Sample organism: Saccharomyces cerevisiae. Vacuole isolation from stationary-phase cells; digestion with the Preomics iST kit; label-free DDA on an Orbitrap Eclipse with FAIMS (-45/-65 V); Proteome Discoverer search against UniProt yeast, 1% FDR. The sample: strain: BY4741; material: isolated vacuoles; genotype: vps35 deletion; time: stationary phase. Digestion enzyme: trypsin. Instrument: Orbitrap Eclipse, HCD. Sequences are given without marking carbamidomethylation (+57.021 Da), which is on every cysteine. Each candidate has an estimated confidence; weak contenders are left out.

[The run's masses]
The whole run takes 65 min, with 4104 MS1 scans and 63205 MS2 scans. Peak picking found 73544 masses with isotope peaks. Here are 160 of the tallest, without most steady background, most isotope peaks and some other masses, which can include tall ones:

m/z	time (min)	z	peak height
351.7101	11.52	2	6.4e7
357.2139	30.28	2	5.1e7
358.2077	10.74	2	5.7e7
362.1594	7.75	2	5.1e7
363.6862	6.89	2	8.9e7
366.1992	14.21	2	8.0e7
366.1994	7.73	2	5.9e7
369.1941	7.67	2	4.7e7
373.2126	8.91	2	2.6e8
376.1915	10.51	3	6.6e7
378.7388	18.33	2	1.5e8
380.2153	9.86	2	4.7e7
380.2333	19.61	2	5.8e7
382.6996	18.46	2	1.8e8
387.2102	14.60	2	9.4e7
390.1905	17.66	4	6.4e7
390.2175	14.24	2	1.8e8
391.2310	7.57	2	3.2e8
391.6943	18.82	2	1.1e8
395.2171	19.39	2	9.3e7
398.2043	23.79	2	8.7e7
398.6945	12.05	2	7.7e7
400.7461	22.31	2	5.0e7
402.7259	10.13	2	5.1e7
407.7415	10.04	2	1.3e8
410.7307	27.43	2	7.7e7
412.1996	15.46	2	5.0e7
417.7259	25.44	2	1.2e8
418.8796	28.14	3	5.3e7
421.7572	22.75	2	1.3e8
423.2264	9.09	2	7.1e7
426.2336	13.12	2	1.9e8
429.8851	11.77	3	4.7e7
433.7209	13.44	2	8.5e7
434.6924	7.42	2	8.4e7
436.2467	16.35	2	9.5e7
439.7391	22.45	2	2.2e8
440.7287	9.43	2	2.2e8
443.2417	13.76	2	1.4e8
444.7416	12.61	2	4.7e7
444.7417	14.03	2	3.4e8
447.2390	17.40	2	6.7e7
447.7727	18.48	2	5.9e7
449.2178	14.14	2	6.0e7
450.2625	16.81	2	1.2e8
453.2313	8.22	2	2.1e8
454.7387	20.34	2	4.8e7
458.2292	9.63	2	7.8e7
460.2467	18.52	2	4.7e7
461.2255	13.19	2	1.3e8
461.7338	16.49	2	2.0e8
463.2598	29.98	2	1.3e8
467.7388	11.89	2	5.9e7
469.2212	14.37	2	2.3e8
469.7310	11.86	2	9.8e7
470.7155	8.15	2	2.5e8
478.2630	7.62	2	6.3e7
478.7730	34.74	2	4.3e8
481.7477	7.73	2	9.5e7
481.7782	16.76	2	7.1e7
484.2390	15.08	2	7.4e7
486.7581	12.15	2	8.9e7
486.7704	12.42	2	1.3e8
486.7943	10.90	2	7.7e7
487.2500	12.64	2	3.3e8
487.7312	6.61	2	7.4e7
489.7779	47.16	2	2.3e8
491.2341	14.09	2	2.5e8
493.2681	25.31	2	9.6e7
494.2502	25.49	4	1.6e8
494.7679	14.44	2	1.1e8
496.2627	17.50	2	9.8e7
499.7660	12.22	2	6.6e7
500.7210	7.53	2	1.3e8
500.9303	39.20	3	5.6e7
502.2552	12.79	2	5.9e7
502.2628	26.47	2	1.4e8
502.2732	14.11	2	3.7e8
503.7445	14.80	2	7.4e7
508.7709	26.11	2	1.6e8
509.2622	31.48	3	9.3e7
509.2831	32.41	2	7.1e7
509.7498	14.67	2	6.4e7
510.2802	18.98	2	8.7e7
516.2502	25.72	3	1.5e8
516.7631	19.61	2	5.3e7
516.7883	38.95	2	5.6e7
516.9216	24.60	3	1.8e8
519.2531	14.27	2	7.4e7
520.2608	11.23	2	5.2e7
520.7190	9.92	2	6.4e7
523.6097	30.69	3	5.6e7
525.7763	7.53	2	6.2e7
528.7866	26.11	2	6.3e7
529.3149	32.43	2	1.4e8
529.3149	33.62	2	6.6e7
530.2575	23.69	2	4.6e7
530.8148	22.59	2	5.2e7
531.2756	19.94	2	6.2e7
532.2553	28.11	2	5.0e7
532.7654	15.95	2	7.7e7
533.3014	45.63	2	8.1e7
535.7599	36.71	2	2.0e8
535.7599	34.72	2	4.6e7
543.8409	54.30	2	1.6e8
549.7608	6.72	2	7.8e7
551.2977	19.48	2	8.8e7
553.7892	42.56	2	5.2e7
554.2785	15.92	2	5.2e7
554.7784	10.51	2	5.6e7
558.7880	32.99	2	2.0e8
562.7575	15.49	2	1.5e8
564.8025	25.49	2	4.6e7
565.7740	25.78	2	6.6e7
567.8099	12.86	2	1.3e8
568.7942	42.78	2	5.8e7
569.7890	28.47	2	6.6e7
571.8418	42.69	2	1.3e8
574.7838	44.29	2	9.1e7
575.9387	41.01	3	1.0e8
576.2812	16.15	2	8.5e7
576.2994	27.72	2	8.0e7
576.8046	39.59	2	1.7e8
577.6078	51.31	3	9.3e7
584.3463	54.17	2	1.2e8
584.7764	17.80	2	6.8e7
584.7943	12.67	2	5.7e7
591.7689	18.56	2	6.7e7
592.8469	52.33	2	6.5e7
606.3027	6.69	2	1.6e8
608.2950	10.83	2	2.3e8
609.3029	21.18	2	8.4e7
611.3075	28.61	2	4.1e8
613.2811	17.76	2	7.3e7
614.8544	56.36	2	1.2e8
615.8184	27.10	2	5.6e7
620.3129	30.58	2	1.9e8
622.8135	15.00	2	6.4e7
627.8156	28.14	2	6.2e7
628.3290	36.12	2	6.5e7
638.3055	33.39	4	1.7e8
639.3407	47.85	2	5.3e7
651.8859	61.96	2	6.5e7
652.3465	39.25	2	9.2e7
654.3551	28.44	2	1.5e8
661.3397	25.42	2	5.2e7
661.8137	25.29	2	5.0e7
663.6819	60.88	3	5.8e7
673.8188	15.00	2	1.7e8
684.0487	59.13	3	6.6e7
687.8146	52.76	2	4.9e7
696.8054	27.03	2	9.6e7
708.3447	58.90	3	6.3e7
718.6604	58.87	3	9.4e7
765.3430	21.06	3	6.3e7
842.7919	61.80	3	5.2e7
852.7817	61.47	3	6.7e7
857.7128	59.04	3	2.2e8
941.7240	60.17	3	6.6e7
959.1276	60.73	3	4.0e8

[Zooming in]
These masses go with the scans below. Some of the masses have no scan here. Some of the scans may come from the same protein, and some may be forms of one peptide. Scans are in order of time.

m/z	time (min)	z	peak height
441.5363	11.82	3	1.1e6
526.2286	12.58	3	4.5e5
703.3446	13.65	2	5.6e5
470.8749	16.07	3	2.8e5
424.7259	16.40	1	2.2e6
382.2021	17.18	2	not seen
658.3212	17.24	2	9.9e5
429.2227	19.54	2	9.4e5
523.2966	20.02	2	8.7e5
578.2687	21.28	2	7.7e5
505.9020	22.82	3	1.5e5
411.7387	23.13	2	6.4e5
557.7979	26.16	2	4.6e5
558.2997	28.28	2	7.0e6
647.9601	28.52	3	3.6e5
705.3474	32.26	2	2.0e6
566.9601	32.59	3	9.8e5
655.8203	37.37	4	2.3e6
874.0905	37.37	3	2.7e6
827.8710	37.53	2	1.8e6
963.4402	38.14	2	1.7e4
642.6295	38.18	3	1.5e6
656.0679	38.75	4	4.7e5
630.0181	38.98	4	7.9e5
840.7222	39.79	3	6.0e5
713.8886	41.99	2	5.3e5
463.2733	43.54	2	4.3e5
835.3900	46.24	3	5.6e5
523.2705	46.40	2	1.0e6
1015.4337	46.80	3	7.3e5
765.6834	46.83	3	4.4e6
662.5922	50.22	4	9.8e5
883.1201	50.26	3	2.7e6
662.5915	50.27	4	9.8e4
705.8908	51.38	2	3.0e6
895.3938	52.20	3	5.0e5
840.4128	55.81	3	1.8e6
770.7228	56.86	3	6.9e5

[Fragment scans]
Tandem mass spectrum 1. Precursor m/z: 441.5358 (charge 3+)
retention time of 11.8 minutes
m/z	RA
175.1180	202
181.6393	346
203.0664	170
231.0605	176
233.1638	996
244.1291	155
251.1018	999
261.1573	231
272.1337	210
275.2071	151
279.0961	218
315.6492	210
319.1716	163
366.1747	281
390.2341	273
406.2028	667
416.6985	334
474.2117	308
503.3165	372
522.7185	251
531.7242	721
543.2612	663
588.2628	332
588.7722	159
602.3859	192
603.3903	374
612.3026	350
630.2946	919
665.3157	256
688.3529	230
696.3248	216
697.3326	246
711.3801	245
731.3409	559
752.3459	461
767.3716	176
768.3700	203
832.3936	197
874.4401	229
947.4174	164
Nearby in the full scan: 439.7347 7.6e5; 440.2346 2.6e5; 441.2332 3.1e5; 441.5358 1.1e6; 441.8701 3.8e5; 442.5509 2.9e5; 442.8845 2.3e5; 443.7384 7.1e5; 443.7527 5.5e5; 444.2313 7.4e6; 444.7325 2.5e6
Suggested sequence: FLDDTTSHSGSR
Est. probability: 0.99
What each peak is: y1+ = 175.1180; int(DD-CO) = 203.0664; int(DD) = 231.0605; a2+ = 233.1638; b2+ = 261.1573; y5++ = 272.1337; y6++ = 315.6492; y3+ = 319.1716; y7++ = 366.1747; y4+ = 406.2028; y8++ = 416.6985; y9++ = 474.2117; y10-H2O++ = 522.7185; y10++ = 531.7242; y5+ = 543.2612; y11++ = 588.2628; y6+ = 630.2946; y7+ = 731.3409; y8+ = 832.3936; y9+ = 947.4174

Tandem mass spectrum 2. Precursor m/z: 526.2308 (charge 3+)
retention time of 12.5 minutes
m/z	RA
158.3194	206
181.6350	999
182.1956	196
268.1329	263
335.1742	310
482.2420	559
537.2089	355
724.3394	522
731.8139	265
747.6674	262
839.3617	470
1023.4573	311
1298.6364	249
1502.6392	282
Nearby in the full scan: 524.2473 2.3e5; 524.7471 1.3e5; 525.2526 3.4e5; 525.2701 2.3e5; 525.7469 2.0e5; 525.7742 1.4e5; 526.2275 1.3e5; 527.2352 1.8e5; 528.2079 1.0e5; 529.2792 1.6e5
Suggested sequence: NSTHNPSDNQFGMK
Est. probability: 0.90
What each peak is: y3+ = 335.1742; y4+ = 482.2420; b5-NH3+ = 537.2089; y6+ = 724.3394; y13++ = 731.8139; y7+ = 839.3617; y9+ = 1023.4573

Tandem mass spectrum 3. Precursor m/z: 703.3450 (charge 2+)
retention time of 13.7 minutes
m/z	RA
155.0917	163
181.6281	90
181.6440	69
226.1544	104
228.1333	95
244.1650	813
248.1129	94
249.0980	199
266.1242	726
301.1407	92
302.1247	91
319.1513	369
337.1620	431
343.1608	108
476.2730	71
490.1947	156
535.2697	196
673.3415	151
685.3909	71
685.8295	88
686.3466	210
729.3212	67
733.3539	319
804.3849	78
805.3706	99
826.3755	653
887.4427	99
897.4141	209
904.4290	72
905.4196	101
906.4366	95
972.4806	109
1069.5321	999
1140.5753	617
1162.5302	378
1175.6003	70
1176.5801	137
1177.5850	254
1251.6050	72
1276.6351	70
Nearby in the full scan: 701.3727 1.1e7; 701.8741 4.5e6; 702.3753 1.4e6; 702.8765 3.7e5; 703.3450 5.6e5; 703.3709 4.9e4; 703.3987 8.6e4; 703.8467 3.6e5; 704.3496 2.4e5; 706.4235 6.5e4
Suggested sequence: HQAPPAAPNYDPK
Est. probability: 0.99
What each peak is: y2-H2O+ = 226.1544; y2+ = 244.1650; b2-H2O+ = 248.1129; b2-NH3+ = 249.0980; b2+ = 266.1242; b3-H2O+ = 319.1513; b3+ = 337.1620; int(PNYD) = 490.1947; y10++ = 535.2697; b7+ = 673.3415; y6+ = 733.3539; y7+ = 804.3849; y9+ = 972.4806; y10+ = 1069.5321; y11+ = 1140.5753; b11+ = 1162.5302; y12-NH3+ = 1251.6050

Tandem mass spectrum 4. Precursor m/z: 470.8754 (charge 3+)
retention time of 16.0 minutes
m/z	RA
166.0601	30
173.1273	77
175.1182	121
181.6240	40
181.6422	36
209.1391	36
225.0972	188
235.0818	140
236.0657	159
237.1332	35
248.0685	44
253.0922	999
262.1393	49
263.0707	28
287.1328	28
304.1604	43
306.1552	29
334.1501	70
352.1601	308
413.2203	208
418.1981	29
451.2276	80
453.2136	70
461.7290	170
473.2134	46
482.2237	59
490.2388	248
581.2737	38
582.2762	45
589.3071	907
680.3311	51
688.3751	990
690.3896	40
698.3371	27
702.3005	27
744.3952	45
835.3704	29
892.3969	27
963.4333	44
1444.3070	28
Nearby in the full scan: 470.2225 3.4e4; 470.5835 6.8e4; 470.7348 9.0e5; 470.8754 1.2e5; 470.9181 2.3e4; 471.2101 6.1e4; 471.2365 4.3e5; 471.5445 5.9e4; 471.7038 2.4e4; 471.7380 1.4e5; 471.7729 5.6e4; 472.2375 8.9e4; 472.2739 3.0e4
Suggested sequence: SCSIAGHCYIDK
Est. probability: 0.90
What each peak is: b2+ = 248.0685; y2+ = 262.1393; y6++ = 418.1981; y8-H2O++ = 473.2134; y8++ = 482.2237; y10++ = 582.2762; y6+ = 835.3704; y7+ = 892.3969; y8+ = 963.4333
Probably mixed in: DHVVWER (2+, m/z 470.73): y1+ = 175.1182; b2+ = 253.0922; y2+ = 304.1604; b3+ = 352.1601; b4+ = 451.2276; y3+ = 490.2388; y4+ = 589.3071; y5+ = 688.3751

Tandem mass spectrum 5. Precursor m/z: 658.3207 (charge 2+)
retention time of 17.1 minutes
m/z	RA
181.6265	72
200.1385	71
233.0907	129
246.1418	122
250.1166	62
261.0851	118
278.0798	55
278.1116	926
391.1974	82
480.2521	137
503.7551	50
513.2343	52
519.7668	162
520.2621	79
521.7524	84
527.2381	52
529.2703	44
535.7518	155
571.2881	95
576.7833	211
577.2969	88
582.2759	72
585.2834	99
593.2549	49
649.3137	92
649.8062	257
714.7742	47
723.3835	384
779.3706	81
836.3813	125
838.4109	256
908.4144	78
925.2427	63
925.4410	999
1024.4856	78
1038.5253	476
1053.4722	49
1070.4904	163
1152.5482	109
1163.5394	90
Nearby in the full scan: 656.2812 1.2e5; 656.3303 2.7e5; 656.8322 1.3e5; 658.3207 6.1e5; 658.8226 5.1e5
Suggested sequence: YNISDSRPHVQ
Est. probability: 0.99
What each peak is: y2+ = 246.1418; a2+ = 250.1166; b2-NH3+ = 261.0851; b2+ = 278.1116; b3+ = 391.1974; y4+ = 480.2521; y9++ = 519.7668; b9-NH3++ = 527.2381; b9++ = 535.7518; y10++ = 576.7833; b10++ = 585.2834; b5+ = 593.2549; precursor-H2O++ = 649.3137; precursor-NH3++ = 649.8062; y6+ = 723.3835; b7+ = 836.3813; y7+ = 838.4109; y8-NH3+ = 908.4144; y8+ = 925.4410; y9+ = 1038.5253; b9-NH3+ = 1053.4722; b9+ = 1070.4904

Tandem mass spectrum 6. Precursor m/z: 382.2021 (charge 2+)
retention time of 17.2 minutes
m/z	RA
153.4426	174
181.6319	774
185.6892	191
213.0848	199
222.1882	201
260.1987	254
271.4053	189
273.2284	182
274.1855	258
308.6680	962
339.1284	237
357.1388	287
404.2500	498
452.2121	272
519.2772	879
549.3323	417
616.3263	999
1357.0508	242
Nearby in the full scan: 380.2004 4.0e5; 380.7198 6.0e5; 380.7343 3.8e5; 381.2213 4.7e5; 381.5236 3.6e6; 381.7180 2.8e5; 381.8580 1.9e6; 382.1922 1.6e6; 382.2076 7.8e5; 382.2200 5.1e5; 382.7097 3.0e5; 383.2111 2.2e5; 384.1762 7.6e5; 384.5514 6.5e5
Suggested sequence: FPDGSIK
Est. probability: 0.99
What each peak is: int(PD) = 213.0848; y2+ = 260.1987; y6++ = 308.6680; int(PDGS) = 357.1388; y4+ = 404.2500; y5+ = 519.2772; y6+ = 616.3263

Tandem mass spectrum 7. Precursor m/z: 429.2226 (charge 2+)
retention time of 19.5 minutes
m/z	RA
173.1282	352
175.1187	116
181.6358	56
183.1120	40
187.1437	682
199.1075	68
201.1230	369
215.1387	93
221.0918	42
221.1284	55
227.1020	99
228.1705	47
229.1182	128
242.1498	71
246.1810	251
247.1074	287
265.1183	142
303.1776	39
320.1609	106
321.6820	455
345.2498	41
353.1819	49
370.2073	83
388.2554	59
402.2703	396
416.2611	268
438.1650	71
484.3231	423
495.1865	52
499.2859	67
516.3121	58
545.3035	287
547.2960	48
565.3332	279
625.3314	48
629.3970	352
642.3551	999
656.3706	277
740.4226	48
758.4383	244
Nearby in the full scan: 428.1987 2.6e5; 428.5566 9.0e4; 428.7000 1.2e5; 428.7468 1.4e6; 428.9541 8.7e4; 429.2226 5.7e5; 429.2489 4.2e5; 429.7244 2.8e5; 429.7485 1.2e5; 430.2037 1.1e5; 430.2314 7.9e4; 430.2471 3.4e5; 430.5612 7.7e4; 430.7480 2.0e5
Suggested sequence: EYYGVVK
Est. probability: 0.98
What each peak is: y2-H2O+ = 228.1705; y2+ = 246.1810; a2+ = 265.1183; y3+ = 345.2498; y4+ = 402.2703; b3-H2O+ = 438.1650; b4-H2O+ = 495.1865; y5+ = 565.3332
Probably mixed in: VELQQLK (2+, m/z 429.26): b2+ = 229.1182; y3+ = 388.2554; y4+ = 516.3121; y5+ = 629.3970; y6+ = 758.4383

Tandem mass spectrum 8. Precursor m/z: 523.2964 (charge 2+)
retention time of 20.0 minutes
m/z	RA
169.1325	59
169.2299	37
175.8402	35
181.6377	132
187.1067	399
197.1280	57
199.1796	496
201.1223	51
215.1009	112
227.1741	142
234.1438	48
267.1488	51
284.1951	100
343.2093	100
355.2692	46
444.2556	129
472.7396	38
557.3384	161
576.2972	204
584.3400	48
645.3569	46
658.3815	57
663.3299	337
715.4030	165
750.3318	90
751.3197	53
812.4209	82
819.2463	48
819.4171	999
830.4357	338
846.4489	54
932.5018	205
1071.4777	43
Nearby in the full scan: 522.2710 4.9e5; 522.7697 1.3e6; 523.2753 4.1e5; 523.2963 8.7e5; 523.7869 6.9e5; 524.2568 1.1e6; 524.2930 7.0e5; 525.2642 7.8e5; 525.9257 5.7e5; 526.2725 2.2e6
Suggested sequence: ILGVSPSASSK
Est. probability: 0.99
What each peak is: int(VS) = 187.1067; a2+ = 199.1796; b2+ = 227.1741; y2+ = 234.1438; b3+ = 284.1951; y6+ = 576.2972; y7+ = 663.3299; y9+ = 819.4171; y10+ = 932.5018

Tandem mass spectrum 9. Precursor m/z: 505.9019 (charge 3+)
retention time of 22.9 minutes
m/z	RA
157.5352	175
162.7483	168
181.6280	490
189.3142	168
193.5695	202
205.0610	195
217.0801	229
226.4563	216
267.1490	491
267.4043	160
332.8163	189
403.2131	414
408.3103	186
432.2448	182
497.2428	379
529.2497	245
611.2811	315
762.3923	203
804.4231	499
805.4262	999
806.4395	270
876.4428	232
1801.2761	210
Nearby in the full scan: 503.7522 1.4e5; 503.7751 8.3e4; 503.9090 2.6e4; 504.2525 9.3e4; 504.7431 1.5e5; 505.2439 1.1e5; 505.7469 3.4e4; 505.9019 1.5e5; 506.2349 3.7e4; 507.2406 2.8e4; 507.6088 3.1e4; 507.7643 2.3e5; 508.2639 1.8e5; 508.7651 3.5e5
Suggested sequence: no reliable match

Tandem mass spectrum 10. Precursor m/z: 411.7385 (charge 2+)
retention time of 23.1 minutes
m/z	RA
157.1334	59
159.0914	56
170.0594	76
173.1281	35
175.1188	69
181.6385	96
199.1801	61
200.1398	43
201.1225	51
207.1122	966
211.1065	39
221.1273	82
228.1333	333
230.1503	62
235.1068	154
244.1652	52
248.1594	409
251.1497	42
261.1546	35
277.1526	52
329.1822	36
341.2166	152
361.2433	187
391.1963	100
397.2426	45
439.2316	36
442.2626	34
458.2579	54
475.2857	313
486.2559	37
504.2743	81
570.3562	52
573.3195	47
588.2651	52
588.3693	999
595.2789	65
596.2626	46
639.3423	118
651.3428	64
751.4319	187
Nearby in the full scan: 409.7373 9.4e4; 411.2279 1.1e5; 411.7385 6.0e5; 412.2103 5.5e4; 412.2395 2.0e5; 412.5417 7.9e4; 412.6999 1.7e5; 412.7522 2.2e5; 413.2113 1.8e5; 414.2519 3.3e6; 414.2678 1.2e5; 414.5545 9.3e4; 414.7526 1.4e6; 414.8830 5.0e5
Suggested sequence: AYLNLTK
Est. probability: 0.99
What each peak is: int(LN-CO) = 200.1398; a2+ = 207.1122; int(LN) = 228.1333; y2-H2O+ = 230.1503; b2+ = 235.1068; y2+ = 248.1594; int(YL) = 277.1526; int(NLT) = 329.1822; int(LNL) = 341.2166; y3+ = 361.2433; int(YLN) = 391.1963; int(LNLT) = 442.2626; y4-NH3+ = 458.2579; y4+ = 475.2857; y5-H2O+ = 570.3562; y5+ = 588.3693; y6+ = 751.4319

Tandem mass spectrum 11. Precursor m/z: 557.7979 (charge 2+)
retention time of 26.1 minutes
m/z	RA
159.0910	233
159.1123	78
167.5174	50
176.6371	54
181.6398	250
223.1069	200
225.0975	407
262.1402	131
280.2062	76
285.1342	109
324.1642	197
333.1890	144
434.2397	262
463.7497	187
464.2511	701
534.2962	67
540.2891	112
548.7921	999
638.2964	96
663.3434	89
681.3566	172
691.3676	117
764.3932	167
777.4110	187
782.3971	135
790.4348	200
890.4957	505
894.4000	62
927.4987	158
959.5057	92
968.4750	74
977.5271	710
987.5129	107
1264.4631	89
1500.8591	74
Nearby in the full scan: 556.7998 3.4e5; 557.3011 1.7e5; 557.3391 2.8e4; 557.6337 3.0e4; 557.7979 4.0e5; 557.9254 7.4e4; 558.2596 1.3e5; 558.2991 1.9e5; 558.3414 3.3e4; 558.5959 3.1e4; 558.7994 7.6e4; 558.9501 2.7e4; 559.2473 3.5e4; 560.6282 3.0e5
Suggested sequence: HSLTLETWK
Est. probability: 0.99
What each peak is: imm W = 159.0910; b2+ = 225.0975; y2+ = 333.1890; y3+ = 434.2397; b5-H2O+ = 534.2962; precursor-H2O++ = 548.7921; b6-H2O+ = 663.3434; b6+ = 681.3566; b7-H2O+ = 764.3932; y6+ = 777.4110; b7+ = 782.3971; y7+ = 890.4957; y8-H2O+ = 959.5057; b8+ = 968.4750; y8+ = 977.5271

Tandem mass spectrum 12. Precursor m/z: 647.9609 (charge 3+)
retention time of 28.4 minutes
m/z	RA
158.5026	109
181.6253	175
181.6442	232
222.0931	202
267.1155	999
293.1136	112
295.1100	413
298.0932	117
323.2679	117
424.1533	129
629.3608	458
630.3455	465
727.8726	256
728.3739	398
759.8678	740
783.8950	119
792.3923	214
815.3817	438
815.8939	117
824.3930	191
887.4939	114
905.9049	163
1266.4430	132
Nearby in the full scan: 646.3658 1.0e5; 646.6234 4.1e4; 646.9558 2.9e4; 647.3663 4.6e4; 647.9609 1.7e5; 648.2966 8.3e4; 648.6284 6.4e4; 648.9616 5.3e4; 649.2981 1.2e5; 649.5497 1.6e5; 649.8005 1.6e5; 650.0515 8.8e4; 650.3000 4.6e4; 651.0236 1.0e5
Suggested sequence: MYEPETYHVIQEM(ox)QK
Est. probability: 0.90
What each peak is: a2+ = 267.1155; int(YE) = 293.1136; b2+ = 295.1100; b3+ = 424.1533; y12++ = 759.8678; y6+ = 792.3923; y13-H2O++ = 815.3817; y13++ = 824.3930; y14++ = 905.9049

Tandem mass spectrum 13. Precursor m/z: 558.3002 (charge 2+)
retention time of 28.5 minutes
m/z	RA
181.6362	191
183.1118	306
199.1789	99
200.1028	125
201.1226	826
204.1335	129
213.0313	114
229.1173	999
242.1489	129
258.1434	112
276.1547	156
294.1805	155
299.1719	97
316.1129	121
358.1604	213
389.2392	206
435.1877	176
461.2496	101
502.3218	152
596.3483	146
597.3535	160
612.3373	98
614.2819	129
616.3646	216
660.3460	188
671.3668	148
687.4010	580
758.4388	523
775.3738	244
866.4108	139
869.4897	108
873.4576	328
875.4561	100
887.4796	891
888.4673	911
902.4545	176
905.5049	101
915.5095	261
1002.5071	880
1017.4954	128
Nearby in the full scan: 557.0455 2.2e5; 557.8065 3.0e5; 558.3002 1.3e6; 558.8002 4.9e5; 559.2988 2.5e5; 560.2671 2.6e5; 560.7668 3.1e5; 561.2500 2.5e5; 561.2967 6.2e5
Suggested sequence: LDEAANLIEK
Est. probability: 0.99
What each peak is: a2+ = 201.1226; b2+ = 229.1173; y2-H2O+ = 258.1434; y2+ = 276.1547; int(ANL) = 299.1719; int(DEA) = 316.1129; b3+ = 358.1604; y3+ = 389.2392; y4+ = 502.3218; b6+ = 614.2819; y5+ = 616.3646; y6+ = 687.4010; y7+ = 758.4388; y8+ = 887.4796; y9+ = 1002.5071

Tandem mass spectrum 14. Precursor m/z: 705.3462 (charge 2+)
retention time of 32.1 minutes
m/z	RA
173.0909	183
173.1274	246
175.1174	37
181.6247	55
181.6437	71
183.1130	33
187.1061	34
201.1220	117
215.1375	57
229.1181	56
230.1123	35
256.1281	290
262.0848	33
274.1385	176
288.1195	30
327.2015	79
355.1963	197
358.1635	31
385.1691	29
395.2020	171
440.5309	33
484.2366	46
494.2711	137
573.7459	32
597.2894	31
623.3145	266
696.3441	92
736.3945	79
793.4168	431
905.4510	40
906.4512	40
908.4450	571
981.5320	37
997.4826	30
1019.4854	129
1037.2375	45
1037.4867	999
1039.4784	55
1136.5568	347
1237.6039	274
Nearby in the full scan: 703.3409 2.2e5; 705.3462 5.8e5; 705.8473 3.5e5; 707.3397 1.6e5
Suggested sequence: TATVEDGIEVGYR
Est. probability: 0.99
What each peak is: b2+ = 173.0909; int(TV-CO) = 173.1274; y1+ = 175.1174; int(TV-H2O) = 183.1130; int(TV) = 201.1220; int(VE) = 229.1181; b3-H2O+ = 256.1281; b3+ = 274.1385; b4-H2O+ = 355.1963; y3+ = 395.2020; b5-H2O+ = 484.2366; y4+ = 494.2711; y5+ = 623.3145; precursor-H2O++ = 696.3441; y6+ = 736.3945; y7+ = 793.4168; y8+ = 908.4450; b10-H2O+ = 997.4826; y9-H2O+ = 1019.4854; y9+ = 1037.4867; y10+ = 1136.5568; y11+ = 1237.6039

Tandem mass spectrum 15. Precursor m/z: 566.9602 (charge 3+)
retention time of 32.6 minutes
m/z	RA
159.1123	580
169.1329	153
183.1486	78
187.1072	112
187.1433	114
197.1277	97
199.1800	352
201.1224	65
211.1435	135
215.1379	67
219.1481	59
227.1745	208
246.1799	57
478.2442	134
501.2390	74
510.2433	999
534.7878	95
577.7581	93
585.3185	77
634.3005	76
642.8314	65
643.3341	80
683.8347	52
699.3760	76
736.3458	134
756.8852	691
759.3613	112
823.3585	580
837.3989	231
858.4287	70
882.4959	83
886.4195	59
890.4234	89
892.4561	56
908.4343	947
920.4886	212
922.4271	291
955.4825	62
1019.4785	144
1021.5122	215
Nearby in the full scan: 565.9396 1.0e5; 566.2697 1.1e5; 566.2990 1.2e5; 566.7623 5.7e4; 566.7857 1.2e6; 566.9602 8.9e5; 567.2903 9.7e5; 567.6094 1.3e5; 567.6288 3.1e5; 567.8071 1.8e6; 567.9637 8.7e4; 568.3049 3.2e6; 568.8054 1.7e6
Suggested sequence: SVDLDTWKEEHLVK
Est. probability: 0.99
What each peak is: a2+ = 159.1123; b2+ = 187.1072; y2+ = 246.1799; y8++ = 534.7878; y9++ = 585.3185; y10++ = 642.8314; y10++ isotope = 643.3341; y11++ = 699.3760; y12++ = 756.8852; y7+ = 882.4959

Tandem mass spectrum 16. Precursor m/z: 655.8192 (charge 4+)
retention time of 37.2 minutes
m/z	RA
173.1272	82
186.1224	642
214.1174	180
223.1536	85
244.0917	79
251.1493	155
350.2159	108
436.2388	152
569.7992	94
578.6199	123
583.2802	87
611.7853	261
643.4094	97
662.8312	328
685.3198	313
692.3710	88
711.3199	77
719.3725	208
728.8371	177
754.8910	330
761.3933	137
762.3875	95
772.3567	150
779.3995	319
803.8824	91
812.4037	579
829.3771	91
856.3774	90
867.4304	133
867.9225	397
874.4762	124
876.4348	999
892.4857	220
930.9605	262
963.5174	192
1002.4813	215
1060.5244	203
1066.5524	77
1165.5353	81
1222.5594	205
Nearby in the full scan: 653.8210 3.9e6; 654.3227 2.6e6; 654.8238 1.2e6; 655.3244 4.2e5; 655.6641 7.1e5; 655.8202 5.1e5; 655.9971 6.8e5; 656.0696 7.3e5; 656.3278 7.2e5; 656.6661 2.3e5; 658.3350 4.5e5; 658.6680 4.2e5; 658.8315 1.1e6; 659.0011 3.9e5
Suggested sequence: VIHINDSLANSSFGYSDNHISTTK
Est. probability: 0.99
What each peak is: b4-H2O++ = 223.1536; int(IH) = 251.1493; b3+ = 350.2159; y4+ = 436.2388; y10++ = 583.2802; y11++ = 611.7853; y12++ = 685.3198; b6+ = 692.3710; y13++ = 728.8371; b7-H2O+ = 761.3933; b7-NH3+ = 762.3875; y14++ = 772.3567; b7+ = 779.3995; y15++ = 829.3771; y16-NH3++ = 856.3774; b8-H2O+ = 874.4762; b8+ = 892.4857; b9+ = 963.5174; y9+ = 1002.4813; b10-NH3+ = 1060.5244; y10+ = 1165.5353; y11+ = 1222.5594

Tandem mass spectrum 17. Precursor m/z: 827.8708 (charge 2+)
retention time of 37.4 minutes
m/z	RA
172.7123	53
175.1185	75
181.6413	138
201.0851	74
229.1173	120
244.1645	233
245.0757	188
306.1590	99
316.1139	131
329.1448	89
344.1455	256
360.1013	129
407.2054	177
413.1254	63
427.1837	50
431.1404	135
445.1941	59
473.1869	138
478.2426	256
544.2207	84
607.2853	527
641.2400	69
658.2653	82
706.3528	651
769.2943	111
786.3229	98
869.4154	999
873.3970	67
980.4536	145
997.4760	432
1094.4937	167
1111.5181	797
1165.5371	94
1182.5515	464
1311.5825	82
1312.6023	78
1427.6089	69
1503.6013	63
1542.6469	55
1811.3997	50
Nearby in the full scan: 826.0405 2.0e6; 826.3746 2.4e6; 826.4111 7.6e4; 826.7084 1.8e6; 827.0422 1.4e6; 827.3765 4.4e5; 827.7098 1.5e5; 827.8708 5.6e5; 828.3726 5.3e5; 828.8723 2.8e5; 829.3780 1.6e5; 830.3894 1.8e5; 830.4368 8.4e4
Suggested sequence: LDDEANQYVEATMR
Est. probability: 0.99
What each peak is: y1+ = 175.1185; int(EA) = 201.0851; b2+ = 229.1173; int(DE) = 245.0757; y2+ = 306.1590; int(DEA) = 316.1139; b3+ = 344.1455; int(DDE) = 360.1013; y3+ = 407.2054; int(DDEA) = 431.1404; a4+ = 445.1941; b4+ = 473.1869; y4+ = 478.2426; b5+ = 544.2207; y5+ = 607.2853; b6-NH3+ = 641.2400; b6+ = 658.2653; y6+ = 706.3528; b7-NH3+ = 769.2943; b7+ = 786.3229; y7+ = 869.4154; y8-NH3+ = 980.4536; y8+ = 997.4760; y9-NH3+ = 1094.4937; y9+ = 1111.5181; y10-NH3+ = 1165.5371; y10+ = 1182.5515

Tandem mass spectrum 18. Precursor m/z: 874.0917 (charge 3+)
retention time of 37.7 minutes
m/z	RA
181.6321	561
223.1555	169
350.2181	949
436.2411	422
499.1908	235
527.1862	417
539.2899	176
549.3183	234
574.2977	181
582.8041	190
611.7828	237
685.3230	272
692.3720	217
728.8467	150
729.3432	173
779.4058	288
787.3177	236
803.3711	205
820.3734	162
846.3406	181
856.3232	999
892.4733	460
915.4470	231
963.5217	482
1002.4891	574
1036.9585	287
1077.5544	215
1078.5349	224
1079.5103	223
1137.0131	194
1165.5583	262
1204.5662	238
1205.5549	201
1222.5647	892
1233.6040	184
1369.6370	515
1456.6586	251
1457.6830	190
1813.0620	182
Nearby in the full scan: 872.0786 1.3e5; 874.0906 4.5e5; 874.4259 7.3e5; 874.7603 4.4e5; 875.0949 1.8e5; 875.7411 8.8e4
Same neutral mass as scan 16, in a different charge state and at about the same time. Recurring here: scan 16's b9+, y4+, y9+, y10+, y11+, y11++, y12++ and y13++.
Suggested sequence: VIHINDSLANSSFGYSDNHISTTK
Est. probability: 0.99
What each peak is: b3+ = 350.2181; y4+ = 436.2411; b10++ = 539.2899; y5+ = 549.3183; b11-NH3++ = 574.2977; b11++ = 582.8041; y11++ = 611.7828; y12++ = 685.3230; b6+ = 692.3720; y13++ = 728.8467; y13++ isotope = 729.3432; b7+ = 779.4058; y22+++ = 803.3711; y15-H2O++ = 820.3734; b8+ = 892.4733; y8+ = 915.4470; b9+ = 963.5217; y9+ = 1002.4891; b10+ = 1077.5544; y10+ = 1165.5583; y22++ = 1204.5662; y11-NH3+ = 1205.5549; y11+ = 1222.5647; b12-H2O+ = 1233.6040; y12+ = 1369.6370; y13+ = 1456.6586

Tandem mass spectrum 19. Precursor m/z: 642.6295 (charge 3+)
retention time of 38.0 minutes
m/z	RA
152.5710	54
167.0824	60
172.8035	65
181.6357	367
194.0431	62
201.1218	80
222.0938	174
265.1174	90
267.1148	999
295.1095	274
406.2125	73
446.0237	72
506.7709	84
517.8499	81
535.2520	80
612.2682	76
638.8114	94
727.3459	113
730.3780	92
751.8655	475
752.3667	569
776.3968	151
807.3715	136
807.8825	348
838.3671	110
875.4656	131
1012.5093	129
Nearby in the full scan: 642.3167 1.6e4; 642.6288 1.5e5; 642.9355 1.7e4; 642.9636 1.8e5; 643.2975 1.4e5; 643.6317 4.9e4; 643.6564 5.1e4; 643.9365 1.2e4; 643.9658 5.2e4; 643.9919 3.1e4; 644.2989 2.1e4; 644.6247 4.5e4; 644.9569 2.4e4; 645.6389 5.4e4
Against scan 12, this peptide measures about 15.99 Da lighter. The peaks in common include that scan's b2+. Shifted by that mass, divided by the ion's charge: scan 12's y6+ to 776.3968, y12++ to 751.8655.
Suggested sequence: MYEPETYHVIQEMQK
Est. probability: 0.99
What each peak is: int(TY) = 265.1174; a2+ = 267.1148; b2+ = 295.1095; y3+ = 406.2125; y8++ = 506.7709; y4+ = 535.2520; y10++ = 638.8114; y12++ = 751.8655; y12++ isotope = 752.3667; y6+ = 776.3968; y13-H2O++ = 807.3715; y13-NH3++ = 807.8825; y7+ = 875.4656; y8+ = 1012.5093

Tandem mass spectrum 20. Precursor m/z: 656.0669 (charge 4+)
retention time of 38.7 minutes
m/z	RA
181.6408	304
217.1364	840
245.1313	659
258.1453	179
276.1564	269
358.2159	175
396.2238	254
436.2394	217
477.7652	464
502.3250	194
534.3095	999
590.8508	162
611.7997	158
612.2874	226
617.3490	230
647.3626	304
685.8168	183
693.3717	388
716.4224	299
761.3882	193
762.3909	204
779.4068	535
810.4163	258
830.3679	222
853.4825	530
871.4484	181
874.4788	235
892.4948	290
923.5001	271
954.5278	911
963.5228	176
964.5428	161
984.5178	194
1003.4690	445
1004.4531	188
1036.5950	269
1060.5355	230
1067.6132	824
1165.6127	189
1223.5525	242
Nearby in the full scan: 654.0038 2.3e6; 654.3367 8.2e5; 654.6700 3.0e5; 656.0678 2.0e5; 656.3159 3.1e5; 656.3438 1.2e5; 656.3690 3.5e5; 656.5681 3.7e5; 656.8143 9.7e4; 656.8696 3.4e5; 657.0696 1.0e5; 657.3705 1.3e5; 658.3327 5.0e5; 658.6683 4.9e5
Compared with scan 18, the neutral mass is about 0.99 Da heavier. The peaks in common include scan 18's b7+, b9+ and y4+. Moved by the same mass, divided by the ion's charge: that scan's y9+ to 1003.4690, y11+ to 1223.5525, y11++ to 612.2874, y12++ to 685.8168.
Suggested sequence: VIHINDSLANSSFGYSDN(deam)HISTTK
Est. probability: 0.80
What each peak is: y4+ = 436.2394; y11++ = 612.2874; y12++ = 685.8168; b7-H2O+ = 761.3882; b7-NH3+ = 762.3909; b7+ = 779.4068; b8-H2O+ = 874.4788; b8+ = 892.4948; b9+ = 963.5228; y9+ = 1003.4690; b10-NH3+ = 1060.5355; y11+ = 1223.5525

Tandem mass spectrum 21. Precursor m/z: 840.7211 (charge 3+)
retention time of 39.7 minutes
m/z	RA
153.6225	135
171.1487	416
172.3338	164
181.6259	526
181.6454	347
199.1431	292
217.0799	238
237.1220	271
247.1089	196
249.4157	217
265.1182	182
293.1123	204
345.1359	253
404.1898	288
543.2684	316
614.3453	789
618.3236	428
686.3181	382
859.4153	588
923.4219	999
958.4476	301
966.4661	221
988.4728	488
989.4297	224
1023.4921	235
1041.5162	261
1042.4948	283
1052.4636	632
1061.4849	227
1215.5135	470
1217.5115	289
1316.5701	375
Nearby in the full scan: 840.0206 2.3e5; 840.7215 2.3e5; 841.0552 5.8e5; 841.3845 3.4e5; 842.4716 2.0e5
Suggested sequence: VVSEQPNSSLYTYEGTM(ox)TLNDR
Est. probability: 0.90
What each peak is: a2+ = 171.1487; b2+ = 199.1431; int(SE) = 217.0799; int(YT-CO) = 237.1220; int(YT-H2O) = 247.1089; int(YT) = 265.1182; int(YE) = 293.1123; int(SEQ) = 345.1359; y3+ = 404.1898; b5+ = 543.2684; y5+ = 618.3236; y8+ = 923.4219; y17++ = 989.4297; b10-H2O+ = 1023.4921; b10+ = 1041.5162; y9+ = 1052.4636; y10+ = 1215.5135; y11+ = 1316.5701

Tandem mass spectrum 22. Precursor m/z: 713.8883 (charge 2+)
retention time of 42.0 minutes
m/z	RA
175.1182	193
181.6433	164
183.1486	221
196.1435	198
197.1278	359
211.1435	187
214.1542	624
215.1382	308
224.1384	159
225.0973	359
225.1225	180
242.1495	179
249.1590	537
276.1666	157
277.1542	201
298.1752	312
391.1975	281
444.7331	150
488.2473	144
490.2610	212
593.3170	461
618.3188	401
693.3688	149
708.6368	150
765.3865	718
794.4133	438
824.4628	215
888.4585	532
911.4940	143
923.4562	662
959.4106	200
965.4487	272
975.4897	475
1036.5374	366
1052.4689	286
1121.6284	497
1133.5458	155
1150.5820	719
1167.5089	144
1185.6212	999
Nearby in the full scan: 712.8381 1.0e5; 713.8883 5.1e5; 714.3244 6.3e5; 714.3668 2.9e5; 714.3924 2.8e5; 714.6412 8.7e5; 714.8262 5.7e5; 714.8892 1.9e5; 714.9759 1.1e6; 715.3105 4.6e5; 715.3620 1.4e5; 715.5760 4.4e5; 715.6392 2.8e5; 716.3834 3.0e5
Suggested sequence: QIPLSPDQM(ox)ILR
Est. probability: 0.90
What each peak is: y1+ = 175.1182; a2+ = 214.1542; b2-H2O+ = 224.1384; b2-NH3+ = 225.1225; b2+ = 242.1495; int(PLS) = 298.1752; y7++ = 444.7331; y8++ = 488.2473; y10++ = 593.3170; y7-CH4SO+ = 824.4628; y7+ = 888.4585; y8-CH4SO+ = 911.4940; y8+ = 975.4897; y10-CH4SO+ = 1121.6284; y10+ = 1185.6212

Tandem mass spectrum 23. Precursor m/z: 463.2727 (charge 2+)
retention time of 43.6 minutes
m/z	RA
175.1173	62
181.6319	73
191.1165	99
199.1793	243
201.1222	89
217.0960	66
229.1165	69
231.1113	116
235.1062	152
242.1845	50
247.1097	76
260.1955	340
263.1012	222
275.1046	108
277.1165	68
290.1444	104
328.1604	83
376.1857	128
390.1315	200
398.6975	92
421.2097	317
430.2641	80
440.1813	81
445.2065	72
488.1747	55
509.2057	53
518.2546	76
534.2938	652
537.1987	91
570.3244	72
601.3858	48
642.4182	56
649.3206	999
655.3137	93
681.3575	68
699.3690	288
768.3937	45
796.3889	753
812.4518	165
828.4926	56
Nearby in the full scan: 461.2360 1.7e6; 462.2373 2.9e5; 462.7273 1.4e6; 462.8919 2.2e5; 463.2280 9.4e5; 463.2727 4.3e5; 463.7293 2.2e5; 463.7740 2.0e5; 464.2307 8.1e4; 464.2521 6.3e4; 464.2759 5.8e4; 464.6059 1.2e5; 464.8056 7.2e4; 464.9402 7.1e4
Suggested sequence: IIEFYLK
Est. probability: 0.98
What each peak is: a2+ = 199.1793; y2-H2O+ = 242.1845; y2+ = 260.1955; y4+ = 570.3244; y5-H2O+ = 681.3575; y5+ = 699.3690; y6+ = 812.4518

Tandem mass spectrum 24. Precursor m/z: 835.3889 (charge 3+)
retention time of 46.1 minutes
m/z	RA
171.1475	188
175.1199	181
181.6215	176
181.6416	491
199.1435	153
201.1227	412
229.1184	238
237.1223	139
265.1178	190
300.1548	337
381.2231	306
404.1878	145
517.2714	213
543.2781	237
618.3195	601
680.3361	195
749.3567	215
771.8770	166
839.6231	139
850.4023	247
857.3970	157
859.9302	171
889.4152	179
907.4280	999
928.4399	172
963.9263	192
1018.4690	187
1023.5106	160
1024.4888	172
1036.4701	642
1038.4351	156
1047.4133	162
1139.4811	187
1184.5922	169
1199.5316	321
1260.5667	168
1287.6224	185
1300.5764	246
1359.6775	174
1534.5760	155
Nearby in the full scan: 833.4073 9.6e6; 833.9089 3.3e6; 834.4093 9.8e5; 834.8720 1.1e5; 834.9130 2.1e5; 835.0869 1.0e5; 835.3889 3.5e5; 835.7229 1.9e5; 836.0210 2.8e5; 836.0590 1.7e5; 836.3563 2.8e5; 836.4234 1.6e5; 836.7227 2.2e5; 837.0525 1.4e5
Against scan 21, this peptide measures about 16.00 Da lighter. The peaks in common include scan 21's b2+, b5+, y3+ and y5+. Shifted by that mass: scan 21's y8+ to 907.4280, y9+ to 1036.4701, y10+ to 1199.5316, y11+ to 1300.5764.
Suggested sequence: VVSEQPNSSLYTYEGTMTLNDR
Est. probability: 0.99
What each peak is: a2+ = 171.1475; y1+ = 175.1199; b2+ = 199.1435; int(SL) = 201.1227; int(YT-CO) = 237.1223; int(YT) = 265.1178; y3+ = 404.1878; y4+ = 517.2714; b5+ = 543.2781; y5+ = 618.3195; y6+ = 749.3567; y7+ = 850.4023; y8-H2O+ = 889.4152; y8+ = 907.4280; b9+ = 928.4399; y9-H2O+ = 1018.4690; b10-H2O+ = 1023.5106; b10-NH3+ = 1024.4888; y9+ = 1036.4701; y10+ = 1199.5316; b12-H2O+ = 1287.6224; y11+ = 1300.5764

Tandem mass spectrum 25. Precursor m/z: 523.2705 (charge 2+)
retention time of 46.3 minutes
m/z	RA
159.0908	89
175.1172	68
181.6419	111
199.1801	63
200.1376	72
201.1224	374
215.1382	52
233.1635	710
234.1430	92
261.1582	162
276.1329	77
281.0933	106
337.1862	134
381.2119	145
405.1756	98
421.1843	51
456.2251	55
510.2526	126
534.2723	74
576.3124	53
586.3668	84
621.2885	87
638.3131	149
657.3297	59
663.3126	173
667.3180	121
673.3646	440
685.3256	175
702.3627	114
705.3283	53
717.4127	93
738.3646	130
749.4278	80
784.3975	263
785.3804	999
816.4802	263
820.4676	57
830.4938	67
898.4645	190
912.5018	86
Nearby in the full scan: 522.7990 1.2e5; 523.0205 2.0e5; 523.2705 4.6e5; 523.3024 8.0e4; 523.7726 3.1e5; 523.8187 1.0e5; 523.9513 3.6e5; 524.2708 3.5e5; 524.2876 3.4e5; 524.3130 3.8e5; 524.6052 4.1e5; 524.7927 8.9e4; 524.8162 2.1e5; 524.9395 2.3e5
Suggested sequence: FLFQEFSK
Est. probability: 0.99
What each peak is: a2+ = 233.1635; y2+ = 234.1430; b2+ = 261.1582; int(FQ) = 276.1329; y3+ = 381.2119; int(FQE) = 405.1756; y4+ = 510.2526; y5-NH3+ = 621.2885; y5+ = 638.3131; y6+ = 785.3804; y7+ = 898.4645

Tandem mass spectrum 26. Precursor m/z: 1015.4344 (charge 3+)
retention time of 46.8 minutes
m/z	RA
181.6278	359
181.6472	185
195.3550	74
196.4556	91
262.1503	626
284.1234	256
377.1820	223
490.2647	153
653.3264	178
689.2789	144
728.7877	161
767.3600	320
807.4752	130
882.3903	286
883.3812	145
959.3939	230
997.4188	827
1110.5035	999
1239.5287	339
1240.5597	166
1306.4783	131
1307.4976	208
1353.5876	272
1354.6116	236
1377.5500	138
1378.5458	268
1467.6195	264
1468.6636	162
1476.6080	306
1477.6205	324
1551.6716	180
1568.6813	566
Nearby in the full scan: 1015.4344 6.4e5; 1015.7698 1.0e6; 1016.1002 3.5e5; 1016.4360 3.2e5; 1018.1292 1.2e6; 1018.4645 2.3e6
Suggested sequence: GPESFEMNHYNAVTNNELDDNYLDSR
Est. probability: 0.99
What each peak is: y2+ = 262.1503; b3+ = 284.1234; y3+ = 377.1820; y4+ = 490.2647; y5+ = 653.3264; b12++ = 689.2789; y6+ = 767.3600; y7+ = 882.3903; b17-NH3++ = 959.3939; y8+ = 997.4188; y9+ = 1110.5035; y10+ = 1239.5287; y11+ = 1353.5876; b12+ = 1377.5500; y12+ = 1467.6195; b13+ = 1476.6080; b13+ isotope = 1477.6205; y13-NH3+ = 1551.6716; y13+ = 1568.6813

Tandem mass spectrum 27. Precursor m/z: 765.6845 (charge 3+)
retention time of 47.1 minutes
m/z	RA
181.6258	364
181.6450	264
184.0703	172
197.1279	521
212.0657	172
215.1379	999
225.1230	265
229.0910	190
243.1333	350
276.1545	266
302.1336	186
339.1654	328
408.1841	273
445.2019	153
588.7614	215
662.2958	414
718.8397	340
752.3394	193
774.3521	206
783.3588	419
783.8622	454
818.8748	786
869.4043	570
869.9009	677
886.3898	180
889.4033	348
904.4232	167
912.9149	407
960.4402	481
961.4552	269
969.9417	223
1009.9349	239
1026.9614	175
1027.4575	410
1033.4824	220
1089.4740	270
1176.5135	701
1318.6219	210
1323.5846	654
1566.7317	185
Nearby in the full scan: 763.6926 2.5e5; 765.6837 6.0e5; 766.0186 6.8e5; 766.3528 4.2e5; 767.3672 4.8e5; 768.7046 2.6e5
Suggested sequence: ELNNSTAEIFSEAHDDFVEK
Est. probability: 0.99
What each peak is: a2+ = 215.1379; b2-H2O+ = 225.1230; int(NN) = 229.0910; b2+ = 243.1333; y2+ = 276.1545; int(TAE) = 302.1336; b3-H2O+ = 339.1654; y7++ = 445.2019; y10++ = 588.7614; y11++ = 662.2958; y12++ = 718.8397; y6+ = 752.3394; y13-H2O++ = 774.3521; y13++ = 783.3588; y13++ isotope = 783.8622; y14++ = 818.8748; y15++ = 869.4043; y15++ isotope = 869.9009; y7+ = 889.4033; y16++ = 912.9149; y8+ = 960.4402; y17++ = 969.9417; y18++ = 1026.9614; y18++ isotope = 1027.4575; y9+ = 1089.4740; y10+ = 1176.5135; y11+ = 1323.5846

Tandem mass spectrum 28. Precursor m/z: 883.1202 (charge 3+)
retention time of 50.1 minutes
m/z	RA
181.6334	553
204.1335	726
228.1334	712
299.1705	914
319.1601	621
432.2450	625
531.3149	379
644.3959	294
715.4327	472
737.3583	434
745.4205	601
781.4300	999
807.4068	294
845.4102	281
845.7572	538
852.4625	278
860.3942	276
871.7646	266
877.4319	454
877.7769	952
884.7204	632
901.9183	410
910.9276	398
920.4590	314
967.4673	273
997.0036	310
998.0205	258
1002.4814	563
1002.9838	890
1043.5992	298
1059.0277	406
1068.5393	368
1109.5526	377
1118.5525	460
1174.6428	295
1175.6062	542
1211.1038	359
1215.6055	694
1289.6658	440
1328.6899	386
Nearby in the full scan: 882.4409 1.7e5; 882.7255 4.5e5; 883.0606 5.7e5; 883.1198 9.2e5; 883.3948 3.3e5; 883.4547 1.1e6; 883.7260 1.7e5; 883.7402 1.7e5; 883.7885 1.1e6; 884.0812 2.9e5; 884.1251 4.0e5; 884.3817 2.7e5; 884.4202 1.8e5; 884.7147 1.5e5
Suggested sequence: INALNEHQLSTHDMNTLALVIDGK
Est. probability: 0.99
What each peak is: y2+ = 204.1335; b2+ = 228.1334; b3+ = 299.1705; y3+ = 319.1601; y4+ = 432.2450; y5+ = 531.3149; y6+ = 644.3959; y7+ = 715.4327; b13++ = 737.3583; y22+++ = 807.4068; precursor-NH3+++ = 877.4319; b16-NH3++ = 901.9183; b8+ = 920.4590; y18++ = 997.0036; b18++ = 1002.4814; b18++ isotope = 1002.9838; y10+ = 1043.5992; b19++ = 1059.0277; y20-H2O++ = 1109.5526; y20++ = 1118.5525; y11+ = 1174.6428; y12+ = 1289.6658
Probably mixed in: QEQGEGETFDTVIFDTAPTGHTLR (3+, m/z 883.75): y7+ = 781.4300; y8+ = 852.4625; y10+ = 1068.5393; y11+ = 1215.6055; y12+ = 1328.6899

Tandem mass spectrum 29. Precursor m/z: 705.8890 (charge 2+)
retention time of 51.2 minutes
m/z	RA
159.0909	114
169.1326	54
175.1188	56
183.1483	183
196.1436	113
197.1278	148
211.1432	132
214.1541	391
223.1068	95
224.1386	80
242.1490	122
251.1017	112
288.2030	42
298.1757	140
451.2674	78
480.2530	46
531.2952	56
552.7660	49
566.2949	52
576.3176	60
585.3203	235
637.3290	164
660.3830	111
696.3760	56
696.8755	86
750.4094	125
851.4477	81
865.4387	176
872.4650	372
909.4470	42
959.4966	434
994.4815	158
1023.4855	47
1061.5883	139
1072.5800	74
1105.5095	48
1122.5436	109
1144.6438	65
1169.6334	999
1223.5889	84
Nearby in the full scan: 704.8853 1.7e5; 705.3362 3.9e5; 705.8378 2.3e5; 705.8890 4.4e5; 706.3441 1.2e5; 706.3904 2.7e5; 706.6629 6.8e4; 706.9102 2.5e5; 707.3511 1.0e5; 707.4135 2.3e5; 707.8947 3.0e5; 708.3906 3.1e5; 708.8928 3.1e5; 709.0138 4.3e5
Compared with scan 22, this peptide measures about 16.00 Da lighter. The peaks in common include that scan's b2+ and y1+. Moved by the same mass, divided by the ion's charge: that scan's y7+ to 872.4650, y8+ to 959.4966, y8++ to 480.2530, y10+ to 1169.6334, y10++ to 585.3203.
Suggested sequence: QIPLSPDQMILR
Est. probability: 0.99
What each peak is: y1+ = 175.1188; int(IP-CO) = 183.1483; int(IP) = 211.1432; a2+ = 214.1541; b2-H2O+ = 224.1386; b2+ = 242.1490; y2+ = 288.2030; int(PLS) = 298.1757; y8++ = 480.2530; y10-H2O++ = 576.3176; y10++ = 585.3203; y5+ = 660.3830; y7+ = 872.4650; y8+ = 959.4966; y9+ = 1072.5800; y10+ = 1169.6334
Probably mixed in: WTQEDLADYLR (2+, m/z 705.34): y3+ = 451.2674; y4+ = 566.2949; y5+ = 637.3290; y6+ = 750.4094; y7+ = 865.4387; y8+ = 994.4815; y9+ = 1122.5436; y10+ = 1223.5889

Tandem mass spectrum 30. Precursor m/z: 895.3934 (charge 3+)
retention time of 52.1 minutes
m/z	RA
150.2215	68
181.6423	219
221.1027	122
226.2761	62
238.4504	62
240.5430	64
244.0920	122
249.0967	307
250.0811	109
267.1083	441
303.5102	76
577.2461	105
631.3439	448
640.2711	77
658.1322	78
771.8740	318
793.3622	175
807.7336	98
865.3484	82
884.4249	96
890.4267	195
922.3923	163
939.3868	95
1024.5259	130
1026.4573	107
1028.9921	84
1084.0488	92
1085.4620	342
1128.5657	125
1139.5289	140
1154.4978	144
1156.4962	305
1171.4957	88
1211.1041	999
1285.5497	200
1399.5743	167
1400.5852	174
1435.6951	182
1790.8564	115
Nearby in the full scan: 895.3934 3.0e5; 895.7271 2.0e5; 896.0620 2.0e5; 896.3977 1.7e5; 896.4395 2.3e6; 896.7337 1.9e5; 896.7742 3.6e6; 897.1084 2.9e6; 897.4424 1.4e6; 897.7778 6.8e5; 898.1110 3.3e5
Suggested sequence: QESIHETMSQINEAYETLSDDDK picked at isotope +1
Est. probability: 0.90
What each peak is: b10-H2O++ = 577.2461; y7+ = 793.3622; y8+ = 922.3923; b8-NH3+ = 939.3868; y9+ = 1085.4620; b10-NH3+ = 1154.4978; y10+ = 1156.4962; b10+ = 1171.4957; y11+ = 1285.5497; y12+ = 1399.5743; y12+ isotope = 1400.5852

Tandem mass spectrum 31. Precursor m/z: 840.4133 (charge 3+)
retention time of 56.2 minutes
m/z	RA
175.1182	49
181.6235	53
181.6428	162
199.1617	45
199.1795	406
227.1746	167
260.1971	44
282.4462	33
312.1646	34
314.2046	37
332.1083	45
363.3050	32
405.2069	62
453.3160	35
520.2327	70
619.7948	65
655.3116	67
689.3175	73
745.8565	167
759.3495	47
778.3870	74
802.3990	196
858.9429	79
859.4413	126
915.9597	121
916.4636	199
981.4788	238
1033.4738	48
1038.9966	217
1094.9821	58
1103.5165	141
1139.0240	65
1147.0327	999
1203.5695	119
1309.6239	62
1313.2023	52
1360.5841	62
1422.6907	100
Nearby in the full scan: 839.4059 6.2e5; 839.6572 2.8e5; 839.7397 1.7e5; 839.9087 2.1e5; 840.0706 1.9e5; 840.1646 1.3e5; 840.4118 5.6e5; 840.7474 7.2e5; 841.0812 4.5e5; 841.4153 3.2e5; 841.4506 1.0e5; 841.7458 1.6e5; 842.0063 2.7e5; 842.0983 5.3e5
Suggested sequence: LLSEDMNLLIINEETRDDTER
Est. probability: 0.99
What each peak is: y1+ = 175.1182; a2+ = 199.1795; b2+ = 227.1746; b3+ = 314.2046; int(SED) = 332.1083; y3+ = 405.2069; y4+ = 520.2327; b6+ = 689.3175; y12++ = 745.8565; y13++ = 802.3990; y14++ = 858.9429; y14++ isotope = 859.4413; y15++ = 915.9597; y15++ isotope = 916.4636; y16++ = 981.4788; y17++ = 1038.9966; y18++ = 1103.5165; y19++ = 1147.0327; y20++ = 1203.5695; y11-NH3+ = 1360.5841

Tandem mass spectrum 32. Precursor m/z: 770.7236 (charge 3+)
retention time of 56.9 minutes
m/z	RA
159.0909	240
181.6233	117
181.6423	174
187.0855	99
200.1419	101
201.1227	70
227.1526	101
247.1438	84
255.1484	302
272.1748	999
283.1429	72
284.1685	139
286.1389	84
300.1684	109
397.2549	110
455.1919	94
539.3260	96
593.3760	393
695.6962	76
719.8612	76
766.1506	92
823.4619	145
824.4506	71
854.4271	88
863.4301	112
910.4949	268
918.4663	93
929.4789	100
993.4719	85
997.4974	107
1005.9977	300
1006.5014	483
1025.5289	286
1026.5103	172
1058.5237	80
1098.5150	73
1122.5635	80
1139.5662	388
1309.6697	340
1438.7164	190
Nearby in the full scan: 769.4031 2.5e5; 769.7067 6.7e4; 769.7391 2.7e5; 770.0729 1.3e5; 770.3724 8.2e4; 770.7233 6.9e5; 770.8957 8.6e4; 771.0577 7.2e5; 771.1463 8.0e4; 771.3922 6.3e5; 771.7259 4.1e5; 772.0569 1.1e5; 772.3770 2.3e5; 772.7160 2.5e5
Suggested sequence: WIGDLSSIEGLNDSTEPVLHK
Est. probability: 0.99
What each peak is: imm W = 159.0909; int(LS) = 201.1227; a2+ = 272.1748; y2+ = 284.1685; int(IGD) = 286.1389; b2+ = 300.1684; y3+ = 397.2549; y5+ = 593.3760; y13++ = 719.8612; y7+ = 823.4619; b8-H2O+ = 854.4271; y16++ = 863.4301; y8+ = 910.4949; y19-NH3++ = 997.4974; y19++ = 1005.9977; y19++ isotope = 1006.5014; y9+ = 1025.5289; b10+ = 1058.5237; y10+ = 1139.5662; y12+ = 1309.6697; y13+ = 1438.7164

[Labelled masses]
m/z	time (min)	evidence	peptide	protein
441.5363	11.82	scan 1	FLDDTTSHSGSR	DRS2
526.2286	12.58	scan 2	NSTHNPSDNQFGMK	RTT103
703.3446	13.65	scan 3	HQAPPAAPNYDPK	JEM1
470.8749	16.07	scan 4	SCSIAGHCYIDK	DRS2
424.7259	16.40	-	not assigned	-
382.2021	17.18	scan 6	FPDGSIK	DRS2 (or a close relative)
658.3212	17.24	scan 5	YNISDSRPHVQ	DRS2
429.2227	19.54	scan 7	EYYGVVK	DRS2
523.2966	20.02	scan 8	ILGVSPSASSK	JEM1
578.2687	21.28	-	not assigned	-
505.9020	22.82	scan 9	not assigned	-
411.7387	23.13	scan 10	AYLNLTK	JEM1
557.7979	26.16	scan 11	HSLTLETWK	JEM1
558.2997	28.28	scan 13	LDEAANLIEK	DRS2
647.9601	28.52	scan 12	MYEPETYHVIQEM(ox)QK	DRS2
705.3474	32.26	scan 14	TATVEDGIEVGYR	DRS2
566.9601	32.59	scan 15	SVDLDTWKEEHLVK	AGE2
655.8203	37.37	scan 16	VIHINDSLANSSFGYSDNHISTTK	DRS2
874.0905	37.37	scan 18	VIHINDSLANSSFGYSDNHISTTK	DRS2
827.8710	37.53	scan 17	LDDEANQYVEATMR	DRS2
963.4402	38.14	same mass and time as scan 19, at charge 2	MYEPETYHVIQEMQK	DRS2
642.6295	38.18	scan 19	MYEPETYHVIQEMQK	DRS2
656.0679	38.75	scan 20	VIHINDSLANSSFGYSDN(deam)HISTTK (uncertain)	DRS2, if the peptide is right
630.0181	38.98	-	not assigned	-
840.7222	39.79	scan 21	VVSEQPNSSLYTYEGTM(ox)TLNDR	DRS2
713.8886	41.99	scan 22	QIPLSPDQM(ox)ILR	DRS2
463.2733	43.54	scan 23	IIEFYLK	JEM1
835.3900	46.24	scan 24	VVSEQPNSSLYTYEGTMTLNDR	DRS2
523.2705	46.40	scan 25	FLFQEFSK	DRS2
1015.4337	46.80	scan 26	GPESFEMNHYNAVTNNELDDNYLDSR	DRS2
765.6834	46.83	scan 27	ELNNSTAEIFSEAHDDFVEK	DRS2
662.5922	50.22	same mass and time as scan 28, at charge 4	INALNEHQLSTHDMNTLALVIDGK	DRS2
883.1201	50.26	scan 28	INALNEHQLSTHDMNTLALVIDGK	DRS2
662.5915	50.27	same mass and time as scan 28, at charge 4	INALNEHQLSTHDMNTLALVIDGK	DRS2
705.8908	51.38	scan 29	QIPLSPDQMILR	DRS2
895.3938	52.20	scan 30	QESIHETMSQINEAYETLSDDDK picked at isotope +1	JEM1
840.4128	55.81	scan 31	LLSEDMNLLIINEETRDDTER	DRS2
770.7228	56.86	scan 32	WIGDLSSIEGLNDSTEPVLHK	AGE2

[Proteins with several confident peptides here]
- Scans 1, 4, 5, 6, 7, 12, 13, 14, 16, 17, 18, 19, 21, 22, 24, 25, 26, 27, 28, 29 and 31: 17 peptides of Phospholipid-transporting ATPase DRS2 (DRS2, P39524). These scans cover residues 24-35, 130-155, 184-207, 217-224, 278-297, 370-403, 574-585, 591-603, 711-717, 731-744, 790-799, 851-871, 877-900, 1191-1197 and 1229-1254 of its 1355 residues. 1 of the peptides could also come from a close relative. Scan 20 may belong here too.
- Scans 3, 8, 10, 11, 23 and 30: 6 peptides of DnaJ-like chaperone JEM1 (JEM1, P40358). These scans cover residues 298-304, 405-413, 524-536, 542-552, 557-563 and 578-600 of its 645 residues.
- Scans 15 and 32: 2 peptides of ADP-ribosylation factor GTPase-activating protein effector protein 2 (AGE2, P40529). These scans cover residues 63-76 and 122-142 of its 298 residues.